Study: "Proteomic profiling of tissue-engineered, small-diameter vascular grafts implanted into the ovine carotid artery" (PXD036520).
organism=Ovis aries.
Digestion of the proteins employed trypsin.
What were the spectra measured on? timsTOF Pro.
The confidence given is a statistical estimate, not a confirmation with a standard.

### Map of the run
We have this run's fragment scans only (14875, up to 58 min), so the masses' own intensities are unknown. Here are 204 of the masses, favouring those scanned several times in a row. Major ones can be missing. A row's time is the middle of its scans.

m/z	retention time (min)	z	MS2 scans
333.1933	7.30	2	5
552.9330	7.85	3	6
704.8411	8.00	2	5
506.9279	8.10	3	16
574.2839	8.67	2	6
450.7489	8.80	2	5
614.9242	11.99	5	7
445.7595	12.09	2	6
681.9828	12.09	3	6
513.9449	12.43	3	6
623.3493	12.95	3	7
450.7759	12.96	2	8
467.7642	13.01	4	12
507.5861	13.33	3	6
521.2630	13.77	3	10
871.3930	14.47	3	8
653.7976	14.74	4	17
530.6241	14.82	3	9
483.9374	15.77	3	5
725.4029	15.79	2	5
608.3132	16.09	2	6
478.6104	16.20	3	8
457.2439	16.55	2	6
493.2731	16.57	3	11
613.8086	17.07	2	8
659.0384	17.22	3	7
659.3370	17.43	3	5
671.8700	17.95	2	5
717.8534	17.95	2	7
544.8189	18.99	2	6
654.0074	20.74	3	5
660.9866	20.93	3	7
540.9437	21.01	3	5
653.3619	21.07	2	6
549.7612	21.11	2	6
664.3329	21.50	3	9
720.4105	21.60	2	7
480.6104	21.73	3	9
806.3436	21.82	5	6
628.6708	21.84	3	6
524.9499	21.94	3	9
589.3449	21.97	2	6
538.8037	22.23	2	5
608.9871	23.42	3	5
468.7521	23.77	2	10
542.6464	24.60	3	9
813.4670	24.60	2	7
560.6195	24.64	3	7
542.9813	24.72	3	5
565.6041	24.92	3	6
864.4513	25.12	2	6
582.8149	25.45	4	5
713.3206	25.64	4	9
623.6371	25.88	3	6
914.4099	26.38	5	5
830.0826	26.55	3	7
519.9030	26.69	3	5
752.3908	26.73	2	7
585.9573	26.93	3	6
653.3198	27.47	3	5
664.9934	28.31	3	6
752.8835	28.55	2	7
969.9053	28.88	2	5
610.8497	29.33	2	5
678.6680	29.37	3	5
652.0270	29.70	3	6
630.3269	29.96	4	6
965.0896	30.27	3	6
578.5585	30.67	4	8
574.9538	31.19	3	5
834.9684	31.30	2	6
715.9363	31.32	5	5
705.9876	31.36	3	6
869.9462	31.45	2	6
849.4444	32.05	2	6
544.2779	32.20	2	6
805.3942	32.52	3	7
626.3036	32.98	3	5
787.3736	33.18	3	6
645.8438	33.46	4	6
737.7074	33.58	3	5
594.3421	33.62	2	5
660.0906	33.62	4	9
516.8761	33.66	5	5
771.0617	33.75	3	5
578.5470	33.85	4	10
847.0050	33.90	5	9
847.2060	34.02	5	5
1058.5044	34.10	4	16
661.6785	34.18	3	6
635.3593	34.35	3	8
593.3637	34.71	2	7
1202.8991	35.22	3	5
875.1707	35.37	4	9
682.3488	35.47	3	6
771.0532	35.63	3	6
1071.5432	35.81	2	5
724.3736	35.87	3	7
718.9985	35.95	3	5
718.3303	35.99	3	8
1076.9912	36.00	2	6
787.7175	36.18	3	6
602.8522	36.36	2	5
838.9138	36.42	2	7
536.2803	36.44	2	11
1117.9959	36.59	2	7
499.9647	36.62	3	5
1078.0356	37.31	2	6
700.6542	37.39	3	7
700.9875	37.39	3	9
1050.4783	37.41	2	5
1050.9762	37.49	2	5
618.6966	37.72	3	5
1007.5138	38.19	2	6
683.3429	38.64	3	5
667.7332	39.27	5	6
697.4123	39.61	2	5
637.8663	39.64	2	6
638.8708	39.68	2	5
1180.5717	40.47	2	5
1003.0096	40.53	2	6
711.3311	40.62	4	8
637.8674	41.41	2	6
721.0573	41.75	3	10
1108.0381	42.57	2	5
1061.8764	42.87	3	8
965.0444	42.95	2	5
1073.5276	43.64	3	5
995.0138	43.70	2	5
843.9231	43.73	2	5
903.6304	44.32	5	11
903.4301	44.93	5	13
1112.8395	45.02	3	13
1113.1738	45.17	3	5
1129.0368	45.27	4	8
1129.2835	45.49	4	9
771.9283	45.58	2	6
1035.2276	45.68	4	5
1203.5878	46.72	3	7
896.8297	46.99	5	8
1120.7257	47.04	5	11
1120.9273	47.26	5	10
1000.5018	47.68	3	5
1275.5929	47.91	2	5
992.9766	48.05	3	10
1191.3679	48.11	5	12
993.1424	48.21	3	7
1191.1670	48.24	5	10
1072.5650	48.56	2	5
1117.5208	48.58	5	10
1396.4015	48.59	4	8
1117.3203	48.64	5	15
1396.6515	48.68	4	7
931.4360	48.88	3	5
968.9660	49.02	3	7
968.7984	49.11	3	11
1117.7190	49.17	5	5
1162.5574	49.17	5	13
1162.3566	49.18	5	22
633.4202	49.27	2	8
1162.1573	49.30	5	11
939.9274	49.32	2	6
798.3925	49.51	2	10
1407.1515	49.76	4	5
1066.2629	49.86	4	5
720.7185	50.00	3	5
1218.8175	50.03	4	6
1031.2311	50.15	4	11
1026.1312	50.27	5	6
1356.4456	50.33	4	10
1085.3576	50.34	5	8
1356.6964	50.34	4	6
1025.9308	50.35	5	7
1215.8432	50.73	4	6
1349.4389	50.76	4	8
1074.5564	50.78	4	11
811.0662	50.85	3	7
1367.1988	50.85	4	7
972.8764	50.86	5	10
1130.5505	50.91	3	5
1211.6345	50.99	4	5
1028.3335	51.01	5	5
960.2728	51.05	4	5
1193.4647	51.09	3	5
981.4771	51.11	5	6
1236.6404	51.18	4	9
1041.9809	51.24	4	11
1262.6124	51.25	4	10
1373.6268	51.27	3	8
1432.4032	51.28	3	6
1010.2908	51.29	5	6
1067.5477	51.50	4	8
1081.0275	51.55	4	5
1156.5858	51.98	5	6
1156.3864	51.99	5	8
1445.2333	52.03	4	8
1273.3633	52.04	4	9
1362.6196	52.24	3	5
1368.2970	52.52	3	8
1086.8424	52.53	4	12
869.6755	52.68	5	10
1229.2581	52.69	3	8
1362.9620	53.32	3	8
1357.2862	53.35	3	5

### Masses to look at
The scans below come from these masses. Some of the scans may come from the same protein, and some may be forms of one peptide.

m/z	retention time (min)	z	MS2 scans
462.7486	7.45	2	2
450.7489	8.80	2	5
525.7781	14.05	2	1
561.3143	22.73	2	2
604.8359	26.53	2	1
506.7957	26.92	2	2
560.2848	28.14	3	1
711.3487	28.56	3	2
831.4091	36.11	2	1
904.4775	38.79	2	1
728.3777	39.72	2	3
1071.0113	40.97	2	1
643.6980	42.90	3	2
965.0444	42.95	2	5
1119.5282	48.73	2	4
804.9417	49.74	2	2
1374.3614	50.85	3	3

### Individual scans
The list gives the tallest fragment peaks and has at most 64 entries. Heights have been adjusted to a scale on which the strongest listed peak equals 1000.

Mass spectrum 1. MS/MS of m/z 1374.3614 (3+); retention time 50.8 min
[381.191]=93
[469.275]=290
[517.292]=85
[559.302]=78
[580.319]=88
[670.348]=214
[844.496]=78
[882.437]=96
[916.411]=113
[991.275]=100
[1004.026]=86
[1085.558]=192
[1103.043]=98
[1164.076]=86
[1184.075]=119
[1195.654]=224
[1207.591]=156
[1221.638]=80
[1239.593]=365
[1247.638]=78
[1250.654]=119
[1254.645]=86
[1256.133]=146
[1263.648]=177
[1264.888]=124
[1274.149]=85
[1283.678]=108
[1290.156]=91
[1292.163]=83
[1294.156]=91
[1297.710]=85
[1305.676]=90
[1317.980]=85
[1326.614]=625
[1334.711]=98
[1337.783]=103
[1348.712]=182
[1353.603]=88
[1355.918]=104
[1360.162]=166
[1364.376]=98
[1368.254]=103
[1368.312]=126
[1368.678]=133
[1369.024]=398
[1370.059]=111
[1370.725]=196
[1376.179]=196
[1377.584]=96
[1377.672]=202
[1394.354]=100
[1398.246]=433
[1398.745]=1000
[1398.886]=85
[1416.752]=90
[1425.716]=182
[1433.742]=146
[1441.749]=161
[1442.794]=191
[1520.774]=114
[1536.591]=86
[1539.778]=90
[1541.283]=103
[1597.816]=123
Fragment ions: {"469.275": "y4", "670.348": "y6", "882.437": "b8", "1085.558": "y20²⁺", "1195.654": "b11", "1239.593": "y11", "1254.645": "b23-H2O²⁺", "1263.648": "b23²⁺", "1292.163": "b24²⁺", "1326.614": "y12", "1348.712": "b25²⁺", "1368.678": "p-NH3³⁺", "1369.024": "p-NH3³⁺ M+1", "1398.246": "b26²⁺", "1398.745": "b26²⁺ M+1", "1441.749": "b27²⁺", "1520.774": "y14-H2O"}
Peptide call: ALNEFHLGTVLTTDNPDLFINSIGLVSPVEEDSNPQPK
Conf.: 90%

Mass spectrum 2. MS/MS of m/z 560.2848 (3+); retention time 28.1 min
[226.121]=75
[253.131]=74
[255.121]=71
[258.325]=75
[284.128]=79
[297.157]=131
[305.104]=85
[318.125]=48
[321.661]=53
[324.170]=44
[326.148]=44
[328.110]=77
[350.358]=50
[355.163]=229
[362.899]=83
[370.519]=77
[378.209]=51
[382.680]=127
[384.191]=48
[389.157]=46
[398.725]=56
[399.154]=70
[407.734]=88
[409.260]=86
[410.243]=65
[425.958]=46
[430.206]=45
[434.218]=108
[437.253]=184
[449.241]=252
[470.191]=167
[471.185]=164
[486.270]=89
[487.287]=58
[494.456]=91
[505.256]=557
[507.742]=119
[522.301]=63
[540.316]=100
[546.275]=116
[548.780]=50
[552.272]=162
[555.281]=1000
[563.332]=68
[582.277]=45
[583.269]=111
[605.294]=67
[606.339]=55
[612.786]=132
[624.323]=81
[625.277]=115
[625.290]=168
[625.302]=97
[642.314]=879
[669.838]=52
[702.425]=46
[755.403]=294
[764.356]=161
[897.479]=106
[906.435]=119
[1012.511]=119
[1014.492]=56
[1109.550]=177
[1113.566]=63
Fragment ions: {"253.131": "y4²⁺", "318.125": "y2-NH3", "321.661": "y5²⁺", "324.170": "b4-H2O", "355.163": "PDAA internal", "378.209": "y6²⁺", "399.154": "DPDA internal", "434.218": "y3", "437.253": "b5-H2O", "449.241": "y8²⁺", "505.256": "y4", "546.275": "y10-H2O²⁺", "552.272": "b6-H2O", "555.281": "y10²⁺", "612.786": "y11²⁺", "625.290": "y5-NH3", "642.314": "y5", "755.403": "y6", "764.356": "b8-H2O", "897.479": "y8", "906.435": "b10-H2O", "1012.511": "y9", "1109.550": "y10"}
Peptide call: QAAAIDPDAALHAVC[Carbamidomethyl]R
Conf.: 99%

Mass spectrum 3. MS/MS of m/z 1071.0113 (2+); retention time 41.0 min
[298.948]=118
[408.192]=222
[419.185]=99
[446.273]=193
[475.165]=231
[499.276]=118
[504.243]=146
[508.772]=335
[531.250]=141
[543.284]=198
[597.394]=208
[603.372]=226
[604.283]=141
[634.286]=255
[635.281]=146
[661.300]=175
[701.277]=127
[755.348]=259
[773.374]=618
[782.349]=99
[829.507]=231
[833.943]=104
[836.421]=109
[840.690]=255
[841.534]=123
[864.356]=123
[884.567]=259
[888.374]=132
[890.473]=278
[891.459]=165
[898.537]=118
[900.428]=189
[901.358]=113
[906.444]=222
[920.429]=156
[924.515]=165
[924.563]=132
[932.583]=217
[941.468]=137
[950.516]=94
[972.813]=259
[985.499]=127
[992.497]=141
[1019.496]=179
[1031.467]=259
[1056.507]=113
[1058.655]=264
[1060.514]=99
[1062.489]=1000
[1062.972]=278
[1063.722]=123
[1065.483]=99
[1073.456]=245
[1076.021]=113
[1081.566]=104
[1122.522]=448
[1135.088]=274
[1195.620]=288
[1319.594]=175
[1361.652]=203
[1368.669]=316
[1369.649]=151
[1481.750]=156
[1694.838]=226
Fragment ions: {"419.185": "y3", "475.165": "b4", "634.286": "y5", "755.348": "b7-H2O", "773.374": "b7", "833.943": "y15²⁺", "920.429": "b8", "1019.496": "b9", "1062.489": "p-NH3²⁺", "1065.483": "y9", "1122.522": "y10", "1368.669": "y12", "1481.750": "y13"}
Peptide call: [Acetyl]-SSEEGKLFVGGLNFNTDER
Conf.: 90%

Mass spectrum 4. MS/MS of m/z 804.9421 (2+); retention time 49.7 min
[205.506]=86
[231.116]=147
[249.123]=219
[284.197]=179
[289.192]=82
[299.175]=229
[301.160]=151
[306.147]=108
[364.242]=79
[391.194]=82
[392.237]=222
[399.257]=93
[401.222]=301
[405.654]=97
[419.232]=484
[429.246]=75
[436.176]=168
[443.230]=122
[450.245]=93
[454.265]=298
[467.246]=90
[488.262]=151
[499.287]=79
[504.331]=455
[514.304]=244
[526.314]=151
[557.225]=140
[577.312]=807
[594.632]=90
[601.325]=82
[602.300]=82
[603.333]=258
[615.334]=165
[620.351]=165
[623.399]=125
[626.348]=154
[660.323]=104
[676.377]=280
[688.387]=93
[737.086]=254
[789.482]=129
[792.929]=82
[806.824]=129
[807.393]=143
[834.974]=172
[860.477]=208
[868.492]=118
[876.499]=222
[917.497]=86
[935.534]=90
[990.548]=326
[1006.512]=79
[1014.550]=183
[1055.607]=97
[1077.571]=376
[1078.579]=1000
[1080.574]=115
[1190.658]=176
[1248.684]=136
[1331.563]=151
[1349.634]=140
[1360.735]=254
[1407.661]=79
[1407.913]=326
Fragment ions: {"231.116": "b2-H2O", "249.123": "b2", "284.197": "LGL internal", "401.222": "b4-H2O", "419.232": "b4", "514.304": "b5-H2O", "577.312": "y5", "601.325": "b6-H2O", "615.334": "y13-H2O²⁺", "676.377": "b7", "876.499": "y8", "990.548": "y10", "1014.550": "b11-H2O", "1077.571": "y11", "1190.658": "y12"}
Peptide call: FTLGLSGGSLVSMLAR
Conf.: 90%

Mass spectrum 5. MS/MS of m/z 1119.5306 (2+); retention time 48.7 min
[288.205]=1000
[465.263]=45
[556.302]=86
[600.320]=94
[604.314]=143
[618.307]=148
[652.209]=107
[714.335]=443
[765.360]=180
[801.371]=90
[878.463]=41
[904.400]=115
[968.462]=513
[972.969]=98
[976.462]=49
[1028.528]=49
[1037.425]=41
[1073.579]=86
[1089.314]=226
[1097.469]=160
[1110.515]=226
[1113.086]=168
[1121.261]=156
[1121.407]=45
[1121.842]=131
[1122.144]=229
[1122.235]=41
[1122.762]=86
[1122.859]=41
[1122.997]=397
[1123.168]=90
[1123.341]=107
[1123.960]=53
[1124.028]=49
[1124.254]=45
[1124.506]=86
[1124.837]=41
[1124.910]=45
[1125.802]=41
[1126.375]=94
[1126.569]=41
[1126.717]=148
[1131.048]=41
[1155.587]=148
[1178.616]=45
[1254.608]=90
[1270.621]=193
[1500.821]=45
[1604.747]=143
Fragment ions: {"288.205": "y2", "618.307": "y5-NH3", "714.335": "b6", "765.360": "y6-NH3", "801.371": "b7", "968.462": "y8", "1110.515": "p-H2O²⁺", "1155.587": "b10", "1270.621": "b11"}
Peptide call: C[Pyro-carbamidomethyl]SVIRDSLLQDGEFTMDLR
Conf.: 35%
Alternatives: something else (65%)

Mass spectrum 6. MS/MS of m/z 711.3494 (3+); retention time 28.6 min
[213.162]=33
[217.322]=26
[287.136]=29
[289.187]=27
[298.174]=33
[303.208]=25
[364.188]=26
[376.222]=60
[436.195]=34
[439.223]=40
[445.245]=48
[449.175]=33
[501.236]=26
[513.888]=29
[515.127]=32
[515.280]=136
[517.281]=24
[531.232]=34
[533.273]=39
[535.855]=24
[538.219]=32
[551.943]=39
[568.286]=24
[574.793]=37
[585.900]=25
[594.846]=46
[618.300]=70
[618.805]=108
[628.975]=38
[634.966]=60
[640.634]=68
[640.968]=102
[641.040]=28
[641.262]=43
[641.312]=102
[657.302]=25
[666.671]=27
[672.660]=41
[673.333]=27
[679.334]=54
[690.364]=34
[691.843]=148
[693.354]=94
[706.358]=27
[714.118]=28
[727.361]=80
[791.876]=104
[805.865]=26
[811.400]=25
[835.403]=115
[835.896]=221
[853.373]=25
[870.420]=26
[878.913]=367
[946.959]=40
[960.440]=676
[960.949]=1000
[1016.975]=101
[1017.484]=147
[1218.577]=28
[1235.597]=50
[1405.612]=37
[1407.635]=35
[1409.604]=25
Fragment ions: {"213.162": "b2", "289.187": "y3", "364.188": "LYS internal", "376.222": "b3", "445.245": "b4-H2O", "515.280": "y5", "574.793": "y10²⁺", "618.300": "y11²⁺", "640.634": "y17³⁺", "640.968": "y17³⁺ M+1", "679.334": "b6", "691.843": "y12²⁺", "727.361": "y13²⁺", "791.876": "y14²⁺", "835.403": "y15²⁺", "878.913": "y16²⁺", "960.440": "y17²⁺", "960.949": "y17²⁺ M+1", "1016.975": "y18²⁺", "1017.484": "y18²⁺ M+1", "1218.577": "y11-NH3", "1235.597": "y11"}
Peptide call: VLYSSEAFSTNFRDPEAAK
Conf.: 99%

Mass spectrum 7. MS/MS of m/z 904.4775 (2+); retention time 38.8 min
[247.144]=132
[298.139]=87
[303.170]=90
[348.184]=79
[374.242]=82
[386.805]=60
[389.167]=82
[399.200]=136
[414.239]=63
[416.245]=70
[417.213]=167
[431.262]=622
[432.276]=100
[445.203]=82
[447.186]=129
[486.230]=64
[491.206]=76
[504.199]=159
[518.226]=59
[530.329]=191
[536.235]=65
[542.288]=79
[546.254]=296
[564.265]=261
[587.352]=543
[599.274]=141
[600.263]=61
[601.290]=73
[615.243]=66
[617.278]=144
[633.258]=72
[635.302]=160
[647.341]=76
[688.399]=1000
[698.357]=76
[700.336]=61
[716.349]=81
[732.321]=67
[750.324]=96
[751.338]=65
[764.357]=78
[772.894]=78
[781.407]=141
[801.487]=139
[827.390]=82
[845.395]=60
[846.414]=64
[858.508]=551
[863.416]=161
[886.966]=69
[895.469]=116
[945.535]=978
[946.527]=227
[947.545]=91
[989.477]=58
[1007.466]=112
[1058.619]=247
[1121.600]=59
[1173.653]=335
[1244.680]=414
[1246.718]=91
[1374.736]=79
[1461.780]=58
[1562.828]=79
Fragment ions: {"247.144": "b2", "374.242": "y3", "389.167": "TSEA internal", "414.239": "y4-NH3", "417.213": "b4-H2O", "431.262": "y4", "530.329": "y5", "546.254": "b5-H2O", "564.265": "b5", "587.352": "y6", "635.302": "b6", "688.399": "y7", "732.321": "b7-H2O", "750.324": "b7", "772.894": "y16-NH3²⁺", "781.407": "y16²⁺", "801.487": "y8", "845.395": "b8-H2O", "858.508": "y9", "863.416": "b8", "895.469": "p-H2O²⁺", "945.535": "y10", "1007.466": "b10", "1058.619": "y11", "1173.653": "y12", "1244.680": "y13"}
Peptide call: VFTSEADLSGITGVGNLK
Conf.: 99%

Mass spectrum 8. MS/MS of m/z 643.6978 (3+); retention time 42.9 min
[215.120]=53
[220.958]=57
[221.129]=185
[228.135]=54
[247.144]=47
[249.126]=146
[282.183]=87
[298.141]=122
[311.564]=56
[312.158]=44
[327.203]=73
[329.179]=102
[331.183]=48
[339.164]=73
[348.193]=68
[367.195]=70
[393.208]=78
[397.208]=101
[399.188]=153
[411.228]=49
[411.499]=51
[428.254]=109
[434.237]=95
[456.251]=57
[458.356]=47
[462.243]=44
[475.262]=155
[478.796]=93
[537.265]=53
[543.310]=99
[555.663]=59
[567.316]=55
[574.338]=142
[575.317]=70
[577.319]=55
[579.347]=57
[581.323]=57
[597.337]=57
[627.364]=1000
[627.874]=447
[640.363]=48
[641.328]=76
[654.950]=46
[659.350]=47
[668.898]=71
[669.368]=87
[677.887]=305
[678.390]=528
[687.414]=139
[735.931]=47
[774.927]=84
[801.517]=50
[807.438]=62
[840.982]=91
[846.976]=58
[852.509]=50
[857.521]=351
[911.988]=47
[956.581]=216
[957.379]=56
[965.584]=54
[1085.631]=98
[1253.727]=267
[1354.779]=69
Fragment ions: {"221.129": "a2", "228.135": "NI internal", "247.144": "FV internal", "249.126": "b2", "298.141": "PAE internal", "327.203": "VNI internal", "329.179": "NIT internal", "348.193": "b3", "397.208": "PAEV internal", "399.188": "TPAE internal", "434.237": "a4", "462.243": "b4", "475.262": "y4", "478.796": "y9²⁺", "543.310": "y10²⁺", "567.316": "PAEVGI internal", "574.338": "y5", "575.317": "b5", "627.364": "y12²⁺", "659.350": "b6-NH3", "669.368": "y13-NH3²⁺", "677.887": "y13²⁺", "687.414": "y6", "840.982": "y16²⁺", "857.521": "y8", "956.581": "y9", "1085.631": "y10", "1253.727": "y12", "1354.779": "y13"}
Peptide call: TFVNITPAEVGILVGKDR
Conf.: 99%

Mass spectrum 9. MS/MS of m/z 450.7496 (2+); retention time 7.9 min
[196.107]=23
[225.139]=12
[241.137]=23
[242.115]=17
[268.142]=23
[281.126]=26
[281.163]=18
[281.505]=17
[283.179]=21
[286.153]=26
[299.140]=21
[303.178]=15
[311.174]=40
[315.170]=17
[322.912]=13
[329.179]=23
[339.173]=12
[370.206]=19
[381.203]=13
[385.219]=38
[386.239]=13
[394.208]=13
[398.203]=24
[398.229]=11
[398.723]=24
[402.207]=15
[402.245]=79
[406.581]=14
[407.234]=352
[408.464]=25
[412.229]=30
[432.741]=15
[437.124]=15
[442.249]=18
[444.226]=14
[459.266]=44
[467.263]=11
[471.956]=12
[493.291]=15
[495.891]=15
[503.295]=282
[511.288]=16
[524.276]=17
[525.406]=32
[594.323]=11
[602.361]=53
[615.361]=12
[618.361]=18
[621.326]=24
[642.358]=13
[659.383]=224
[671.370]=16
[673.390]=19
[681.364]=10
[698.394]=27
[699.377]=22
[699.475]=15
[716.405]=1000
Fragment ions: none made
Peptide call: no confident match

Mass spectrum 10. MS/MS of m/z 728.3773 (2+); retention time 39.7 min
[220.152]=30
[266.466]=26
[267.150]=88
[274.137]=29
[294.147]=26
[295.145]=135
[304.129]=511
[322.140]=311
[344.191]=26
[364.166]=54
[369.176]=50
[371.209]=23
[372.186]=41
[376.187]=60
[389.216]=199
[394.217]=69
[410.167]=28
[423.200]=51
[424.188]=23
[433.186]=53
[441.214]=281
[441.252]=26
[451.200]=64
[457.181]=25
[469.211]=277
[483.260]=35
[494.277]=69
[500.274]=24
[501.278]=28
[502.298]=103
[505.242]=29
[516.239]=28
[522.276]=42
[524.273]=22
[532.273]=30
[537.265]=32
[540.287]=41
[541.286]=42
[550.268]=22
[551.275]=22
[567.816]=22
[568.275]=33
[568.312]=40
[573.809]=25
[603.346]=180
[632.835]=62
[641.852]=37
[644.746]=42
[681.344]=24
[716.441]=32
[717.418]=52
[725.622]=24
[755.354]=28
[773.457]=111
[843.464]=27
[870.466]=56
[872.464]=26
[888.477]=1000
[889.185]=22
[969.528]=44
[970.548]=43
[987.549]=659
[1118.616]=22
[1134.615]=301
Fragment ions: {"267.150": "FF-CO internal", "294.147": "a3", "295.145": "FF internal", "304.129": "b3-H2O", "322.140": "b3", "372.186": "y4-NH3", "389.216": "y4", "441.214": "a4", "451.200": "b4-H2O", "469.211": "b4", "494.277": "y10²⁺", "502.298": "y5", "550.268": "b5-H2O", "567.816": "y11²⁺", "568.275": "b5", "603.346": "y6", "632.835": "y12-NH3²⁺", "716.441": "y7", "773.457": "y8", "870.466": "y9-H2O", "888.477": "y9", "969.528": "y10-H2O", "987.549": "y10", "1134.615": "y11"}
Peptide call: SSFFVN[Deamidated]GLTLGGQK
Conf.: 99%

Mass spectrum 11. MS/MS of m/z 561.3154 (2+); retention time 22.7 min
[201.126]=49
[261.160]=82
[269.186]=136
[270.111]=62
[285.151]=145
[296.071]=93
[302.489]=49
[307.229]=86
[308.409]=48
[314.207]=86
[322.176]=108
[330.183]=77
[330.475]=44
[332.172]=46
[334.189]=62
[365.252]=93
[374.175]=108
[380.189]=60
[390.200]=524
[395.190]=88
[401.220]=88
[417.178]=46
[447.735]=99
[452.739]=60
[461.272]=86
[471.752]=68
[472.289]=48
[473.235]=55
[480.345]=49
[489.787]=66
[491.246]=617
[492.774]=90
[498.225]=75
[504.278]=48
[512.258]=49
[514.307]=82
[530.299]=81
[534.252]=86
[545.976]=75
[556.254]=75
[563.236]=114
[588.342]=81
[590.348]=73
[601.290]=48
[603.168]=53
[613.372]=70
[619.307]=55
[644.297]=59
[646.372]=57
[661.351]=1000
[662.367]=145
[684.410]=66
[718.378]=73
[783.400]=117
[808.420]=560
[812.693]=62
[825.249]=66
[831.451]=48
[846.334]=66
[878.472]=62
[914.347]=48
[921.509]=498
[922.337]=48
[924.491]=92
Fragment ions: {"201.126": "b2", "261.160": "IF internal", "314.207": "b3", "322.176": "y7-H2O²⁺", "390.200": "y4", "452.739": "y9-NH3²⁺", "461.272": "b4", "473.235": "y5-H2O", "491.246": "y5", "613.372": "b6-H2O", "661.351": "y7", "808.420": "y8", "921.509": "y9"}
Peptide call: TVIFVATGEGK
Conf.: 99%

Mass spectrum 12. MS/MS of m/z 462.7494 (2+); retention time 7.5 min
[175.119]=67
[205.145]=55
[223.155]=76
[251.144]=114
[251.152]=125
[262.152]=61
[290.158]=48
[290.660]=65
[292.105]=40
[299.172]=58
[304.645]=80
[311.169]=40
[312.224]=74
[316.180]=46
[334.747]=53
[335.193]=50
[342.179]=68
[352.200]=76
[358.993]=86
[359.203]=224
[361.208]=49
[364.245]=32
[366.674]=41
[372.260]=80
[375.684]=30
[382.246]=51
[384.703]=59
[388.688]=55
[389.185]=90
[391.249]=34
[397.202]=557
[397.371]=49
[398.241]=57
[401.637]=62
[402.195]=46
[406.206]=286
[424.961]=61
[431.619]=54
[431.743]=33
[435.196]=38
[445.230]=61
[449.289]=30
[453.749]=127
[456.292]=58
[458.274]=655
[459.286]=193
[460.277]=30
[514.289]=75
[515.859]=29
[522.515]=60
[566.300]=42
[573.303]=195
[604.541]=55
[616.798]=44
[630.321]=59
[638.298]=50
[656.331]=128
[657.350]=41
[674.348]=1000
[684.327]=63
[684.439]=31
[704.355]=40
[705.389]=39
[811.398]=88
Fragment ions: {"175.119": "y1", "223.155": "a2", "251.152": "b2", "262.152": "y2", "342.179": "y3-NH3", "352.200": "b3", "359.203": "y3", "397.202": "y7-H2O²⁺", "406.206": "y7²⁺", "453.749": "p-H2O²⁺", "458.274": "y4", "566.300": "b5", "573.303": "y5", "656.331": "y6-H2O", "674.348": "y6", "811.398": "y7"}
Peptide call: LHTDVPSR
Conf.: 99%

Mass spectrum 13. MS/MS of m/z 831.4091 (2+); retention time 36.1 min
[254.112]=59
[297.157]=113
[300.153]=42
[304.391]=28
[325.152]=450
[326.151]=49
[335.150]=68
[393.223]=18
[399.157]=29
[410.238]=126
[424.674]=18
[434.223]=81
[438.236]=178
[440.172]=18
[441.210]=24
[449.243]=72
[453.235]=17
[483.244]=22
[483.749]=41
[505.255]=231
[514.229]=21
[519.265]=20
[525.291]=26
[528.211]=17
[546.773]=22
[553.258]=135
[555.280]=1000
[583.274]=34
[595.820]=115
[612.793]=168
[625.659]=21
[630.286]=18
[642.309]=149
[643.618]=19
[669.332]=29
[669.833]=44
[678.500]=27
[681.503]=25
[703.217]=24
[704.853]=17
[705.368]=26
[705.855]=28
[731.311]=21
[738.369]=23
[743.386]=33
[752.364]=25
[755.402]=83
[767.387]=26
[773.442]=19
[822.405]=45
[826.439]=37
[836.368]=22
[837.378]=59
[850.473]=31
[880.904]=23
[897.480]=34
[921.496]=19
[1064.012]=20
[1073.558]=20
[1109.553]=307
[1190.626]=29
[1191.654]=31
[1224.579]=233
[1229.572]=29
Against scan 2, the neutral mass is about 17.03 Da lighter. Recurring here: scan 2's y4, y5, y6, y8, y8²⁺, y10, y10²⁺ and y11²⁺.
Fragment ions: {"254.112": "b3", "297.157": "a4", "300.153": "AID internal", "325.152": "b4", "335.150": "y2", "393.223": "AALH internal", "410.238": "a5", "434.223": "y3", "438.236": "b5", "449.243": "y8²⁺", "505.255": "y4", "546.773": "y10-NH3²⁺", "553.258": "b6", "555.280": "y10²⁺", "612.793": "y11²⁺", "642.309": "y5", "669.332": "y12²⁺", "669.833": "y12²⁺ M+1", "704.853": "y13²⁺", "738.369": "y6-NH3", "755.402": "y6", "767.387": "y15-NH3²⁺", "822.405": "p-H2O²⁺", "826.439": "y7", "836.368": "b9", "897.480": "y8", "1109.553": "y10", "1224.579": "y11"}
Peptide call: [Gln->pyro-Glu]-QAAAIDPDAALHAVC[Carbamidomethyl]R
Conf.: 99%

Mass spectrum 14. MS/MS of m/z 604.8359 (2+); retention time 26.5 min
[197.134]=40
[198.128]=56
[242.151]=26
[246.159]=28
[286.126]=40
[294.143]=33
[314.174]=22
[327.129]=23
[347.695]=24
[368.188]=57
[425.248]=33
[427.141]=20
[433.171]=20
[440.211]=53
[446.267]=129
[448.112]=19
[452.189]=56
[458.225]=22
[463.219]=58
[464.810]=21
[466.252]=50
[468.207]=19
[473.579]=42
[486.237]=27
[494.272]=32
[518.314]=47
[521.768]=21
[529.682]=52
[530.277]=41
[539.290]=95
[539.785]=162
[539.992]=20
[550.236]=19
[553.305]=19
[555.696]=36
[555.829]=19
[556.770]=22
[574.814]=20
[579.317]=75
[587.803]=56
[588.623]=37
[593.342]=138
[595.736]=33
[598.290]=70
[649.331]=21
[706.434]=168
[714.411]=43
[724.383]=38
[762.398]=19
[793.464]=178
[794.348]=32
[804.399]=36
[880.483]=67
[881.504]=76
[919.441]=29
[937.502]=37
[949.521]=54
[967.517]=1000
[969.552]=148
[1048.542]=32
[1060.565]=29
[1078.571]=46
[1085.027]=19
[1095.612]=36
Fragment ions: {"242.151": "b2", "246.159": "y2", "446.267": "y4", "539.290": "y10-H2O²⁺", "539.785": "y10-NH3²⁺", "593.342": "y5", "706.434": "y6", "793.464": "y7", "880.483": "y8", "949.521": "y9-H2O", "967.517": "y9", "1078.571": "y10-NH3"}
Peptide call: LQSSSIFTVAR
Conf.: 99%

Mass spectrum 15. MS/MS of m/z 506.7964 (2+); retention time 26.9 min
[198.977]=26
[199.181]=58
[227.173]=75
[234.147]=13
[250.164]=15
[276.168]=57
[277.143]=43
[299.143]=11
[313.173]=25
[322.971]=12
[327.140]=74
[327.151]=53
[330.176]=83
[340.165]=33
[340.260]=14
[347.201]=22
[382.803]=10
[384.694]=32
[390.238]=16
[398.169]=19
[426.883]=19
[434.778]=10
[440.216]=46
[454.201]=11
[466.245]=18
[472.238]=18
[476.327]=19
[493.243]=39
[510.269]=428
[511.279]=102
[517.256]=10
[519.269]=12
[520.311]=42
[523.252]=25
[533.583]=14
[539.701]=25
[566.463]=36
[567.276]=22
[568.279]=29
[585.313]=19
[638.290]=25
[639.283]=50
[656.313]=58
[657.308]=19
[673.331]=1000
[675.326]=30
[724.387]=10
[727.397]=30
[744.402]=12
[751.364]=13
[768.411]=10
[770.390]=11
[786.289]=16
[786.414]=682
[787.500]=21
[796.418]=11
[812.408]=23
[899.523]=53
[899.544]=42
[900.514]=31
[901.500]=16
Fragment ions: {"199.181": "a2", "227.173": "b2", "276.168": "y2", "330.176": "y3-NH3", "340.260": "b3", "347.201": "y3", "390.238": "LIY internal", "398.169": "YYA internal", "440.216": "IYY internal", "493.243": "y4-NH3", "510.269": "y4", "673.331": "y5", "768.411": "y6-H2O", "786.414": "y6"}
Peptide call: LLIYYATR
Conf.: 99%

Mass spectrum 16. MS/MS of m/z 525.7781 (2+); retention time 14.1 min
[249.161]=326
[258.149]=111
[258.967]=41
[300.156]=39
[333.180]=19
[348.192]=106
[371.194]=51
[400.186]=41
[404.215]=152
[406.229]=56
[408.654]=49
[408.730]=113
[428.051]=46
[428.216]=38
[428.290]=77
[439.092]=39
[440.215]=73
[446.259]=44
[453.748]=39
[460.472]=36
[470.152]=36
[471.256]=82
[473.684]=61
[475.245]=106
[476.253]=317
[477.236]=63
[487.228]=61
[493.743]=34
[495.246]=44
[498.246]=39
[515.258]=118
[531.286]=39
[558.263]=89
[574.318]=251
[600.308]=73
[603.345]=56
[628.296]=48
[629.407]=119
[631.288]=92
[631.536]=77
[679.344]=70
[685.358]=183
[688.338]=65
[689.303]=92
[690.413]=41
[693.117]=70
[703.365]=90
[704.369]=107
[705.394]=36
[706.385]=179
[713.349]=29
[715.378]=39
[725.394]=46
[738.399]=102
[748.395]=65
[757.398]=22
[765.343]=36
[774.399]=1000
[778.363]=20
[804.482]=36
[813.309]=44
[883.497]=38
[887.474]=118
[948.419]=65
Fragment ions: {"249.161": "a2", "258.149": "y2-H2O", "300.156": "AEV internal", "333.180": "y3", "348.192": "b3", "371.194": "AEVA internal", "404.215": "y4", "475.245": "y5", "477.236": "b4", "574.318": "y6", "685.358": "y7-H2O", "703.365": "y7", "757.398": "b8-H2O", "774.399": "y8", "887.474": "y9"}
Peptide call: YLAEVAAGEK
Conf.: 99%

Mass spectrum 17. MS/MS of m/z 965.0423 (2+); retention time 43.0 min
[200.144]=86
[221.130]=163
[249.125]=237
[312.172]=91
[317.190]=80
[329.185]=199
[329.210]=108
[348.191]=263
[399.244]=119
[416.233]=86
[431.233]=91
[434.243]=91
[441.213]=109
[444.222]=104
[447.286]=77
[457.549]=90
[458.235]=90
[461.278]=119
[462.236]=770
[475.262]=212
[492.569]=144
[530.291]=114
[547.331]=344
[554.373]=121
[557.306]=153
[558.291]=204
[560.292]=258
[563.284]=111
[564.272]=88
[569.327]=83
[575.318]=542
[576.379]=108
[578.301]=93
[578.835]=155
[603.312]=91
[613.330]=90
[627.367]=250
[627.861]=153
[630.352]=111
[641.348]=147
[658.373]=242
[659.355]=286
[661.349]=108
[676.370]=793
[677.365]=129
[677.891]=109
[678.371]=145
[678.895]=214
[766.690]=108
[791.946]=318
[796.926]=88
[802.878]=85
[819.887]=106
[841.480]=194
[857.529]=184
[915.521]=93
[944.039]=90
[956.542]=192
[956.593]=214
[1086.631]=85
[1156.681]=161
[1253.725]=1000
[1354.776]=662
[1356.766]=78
The same neutral mass as scan 8, at another charge and at about the same time. Shared peaks include that scan's b5, y4, y8, y9, y12, y12²⁺, y13 and y13²⁺.
Fragment ions: {"221.130": "a2", "249.125": "b2", "329.185": "NIT internal", "348.191": "b3", "434.243": "a4", "444.222": "b4-H2O", "458.235": "y4-NH3", "462.236": "b4", "475.262": "y4", "557.306": "b5-H2O", "558.291": "b5-NH3", "575.318": "b5", "578.835": "y11²⁺", "627.367": "y12²⁺", "676.370": "b6", "677.891": "y13²⁺", "857.529": "y8", "956.542": "p-NH3²⁺", "956.593": "y9", "1156.681": "y11", "1253.725": "y12", "1354.776": "y13"}
Peptide call: TFVNITPAEVGILVGKDR
Conf.: 99%

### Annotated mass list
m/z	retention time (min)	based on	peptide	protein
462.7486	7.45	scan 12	LHTDVPSR	Ig-like domain-containing protein (A0A836A9I6)
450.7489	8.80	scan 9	unassigned	-
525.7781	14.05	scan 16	YLAEVAAGEK	YWHAH
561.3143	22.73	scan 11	TVIFVATGEGK	PGLS
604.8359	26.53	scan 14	LQSSSIFTVAR	AP complex subunit beta (A0A6P7D231)
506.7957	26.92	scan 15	LLIYYATR	Ig-like domain-containing protein (A0A836A9I6)
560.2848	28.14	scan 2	QAAAIDPDAALHAVC[Carbamidomethyl]R	SOD3
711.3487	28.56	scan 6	VLYSSEAFSTNFRDPEAAK	a variant or close relative of Uncharacterized protein (A0AC11BDC5)
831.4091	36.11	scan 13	[Gln->pyro-Glu]-QAAAIDPDAALHAVC[Carbamidomethyl]R	SOD3
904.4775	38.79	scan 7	VFTSEADLSGITGVGNLK	Uncharacterized protein (A0AC11BDC5)
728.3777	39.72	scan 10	SSFFVN[Deamidated]GLTLGGQK	PFN1
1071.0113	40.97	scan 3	[Acetyl]-SSEEGKLFVGGLNFNTDER	RBM3
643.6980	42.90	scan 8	TFVNITPAEVGILVGKDR	PFN1
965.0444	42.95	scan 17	TFVNITPAEVGILVGKDR	PFN1
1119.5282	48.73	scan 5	C[Pyro-carbamidomethyl]SVIRDSLLQDGEFTMDLR (only a guess)	PFN1, if the peptide is right
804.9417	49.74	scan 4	FTLGLSGGSLVSMLAR	PGLS
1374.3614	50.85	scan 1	ALNEFHLGTVLTTDNPDLFINSIGLVSPVEEDSNPQPK	PCYOX1

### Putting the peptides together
- Scans 4 and 11: 2 peptides of 6-phosphogluconolactonase (PGLS, A0AC11BCQ5). These scans cover residues 41-56 and 213-223 of its 273 residues.
- Scans 6 and 7: 2 peptides of Uncharacterized protein (LOC101111083, A0AC11BDC5) or of its close relatives.
- Scans 8, 10 and 17: 2 peptides of Uncharacterized protein (PFN1, A0AC11CUQ5). These scans cover residues 77-108 of its 178 residues. Scan 5 may belong here too.
- Scans 12 and 15: 2 peptides of Ig-like domain-containing protein (JEQ12_013894, A0A836A9I6). These scans cover residues 228-243 of its 285 residues.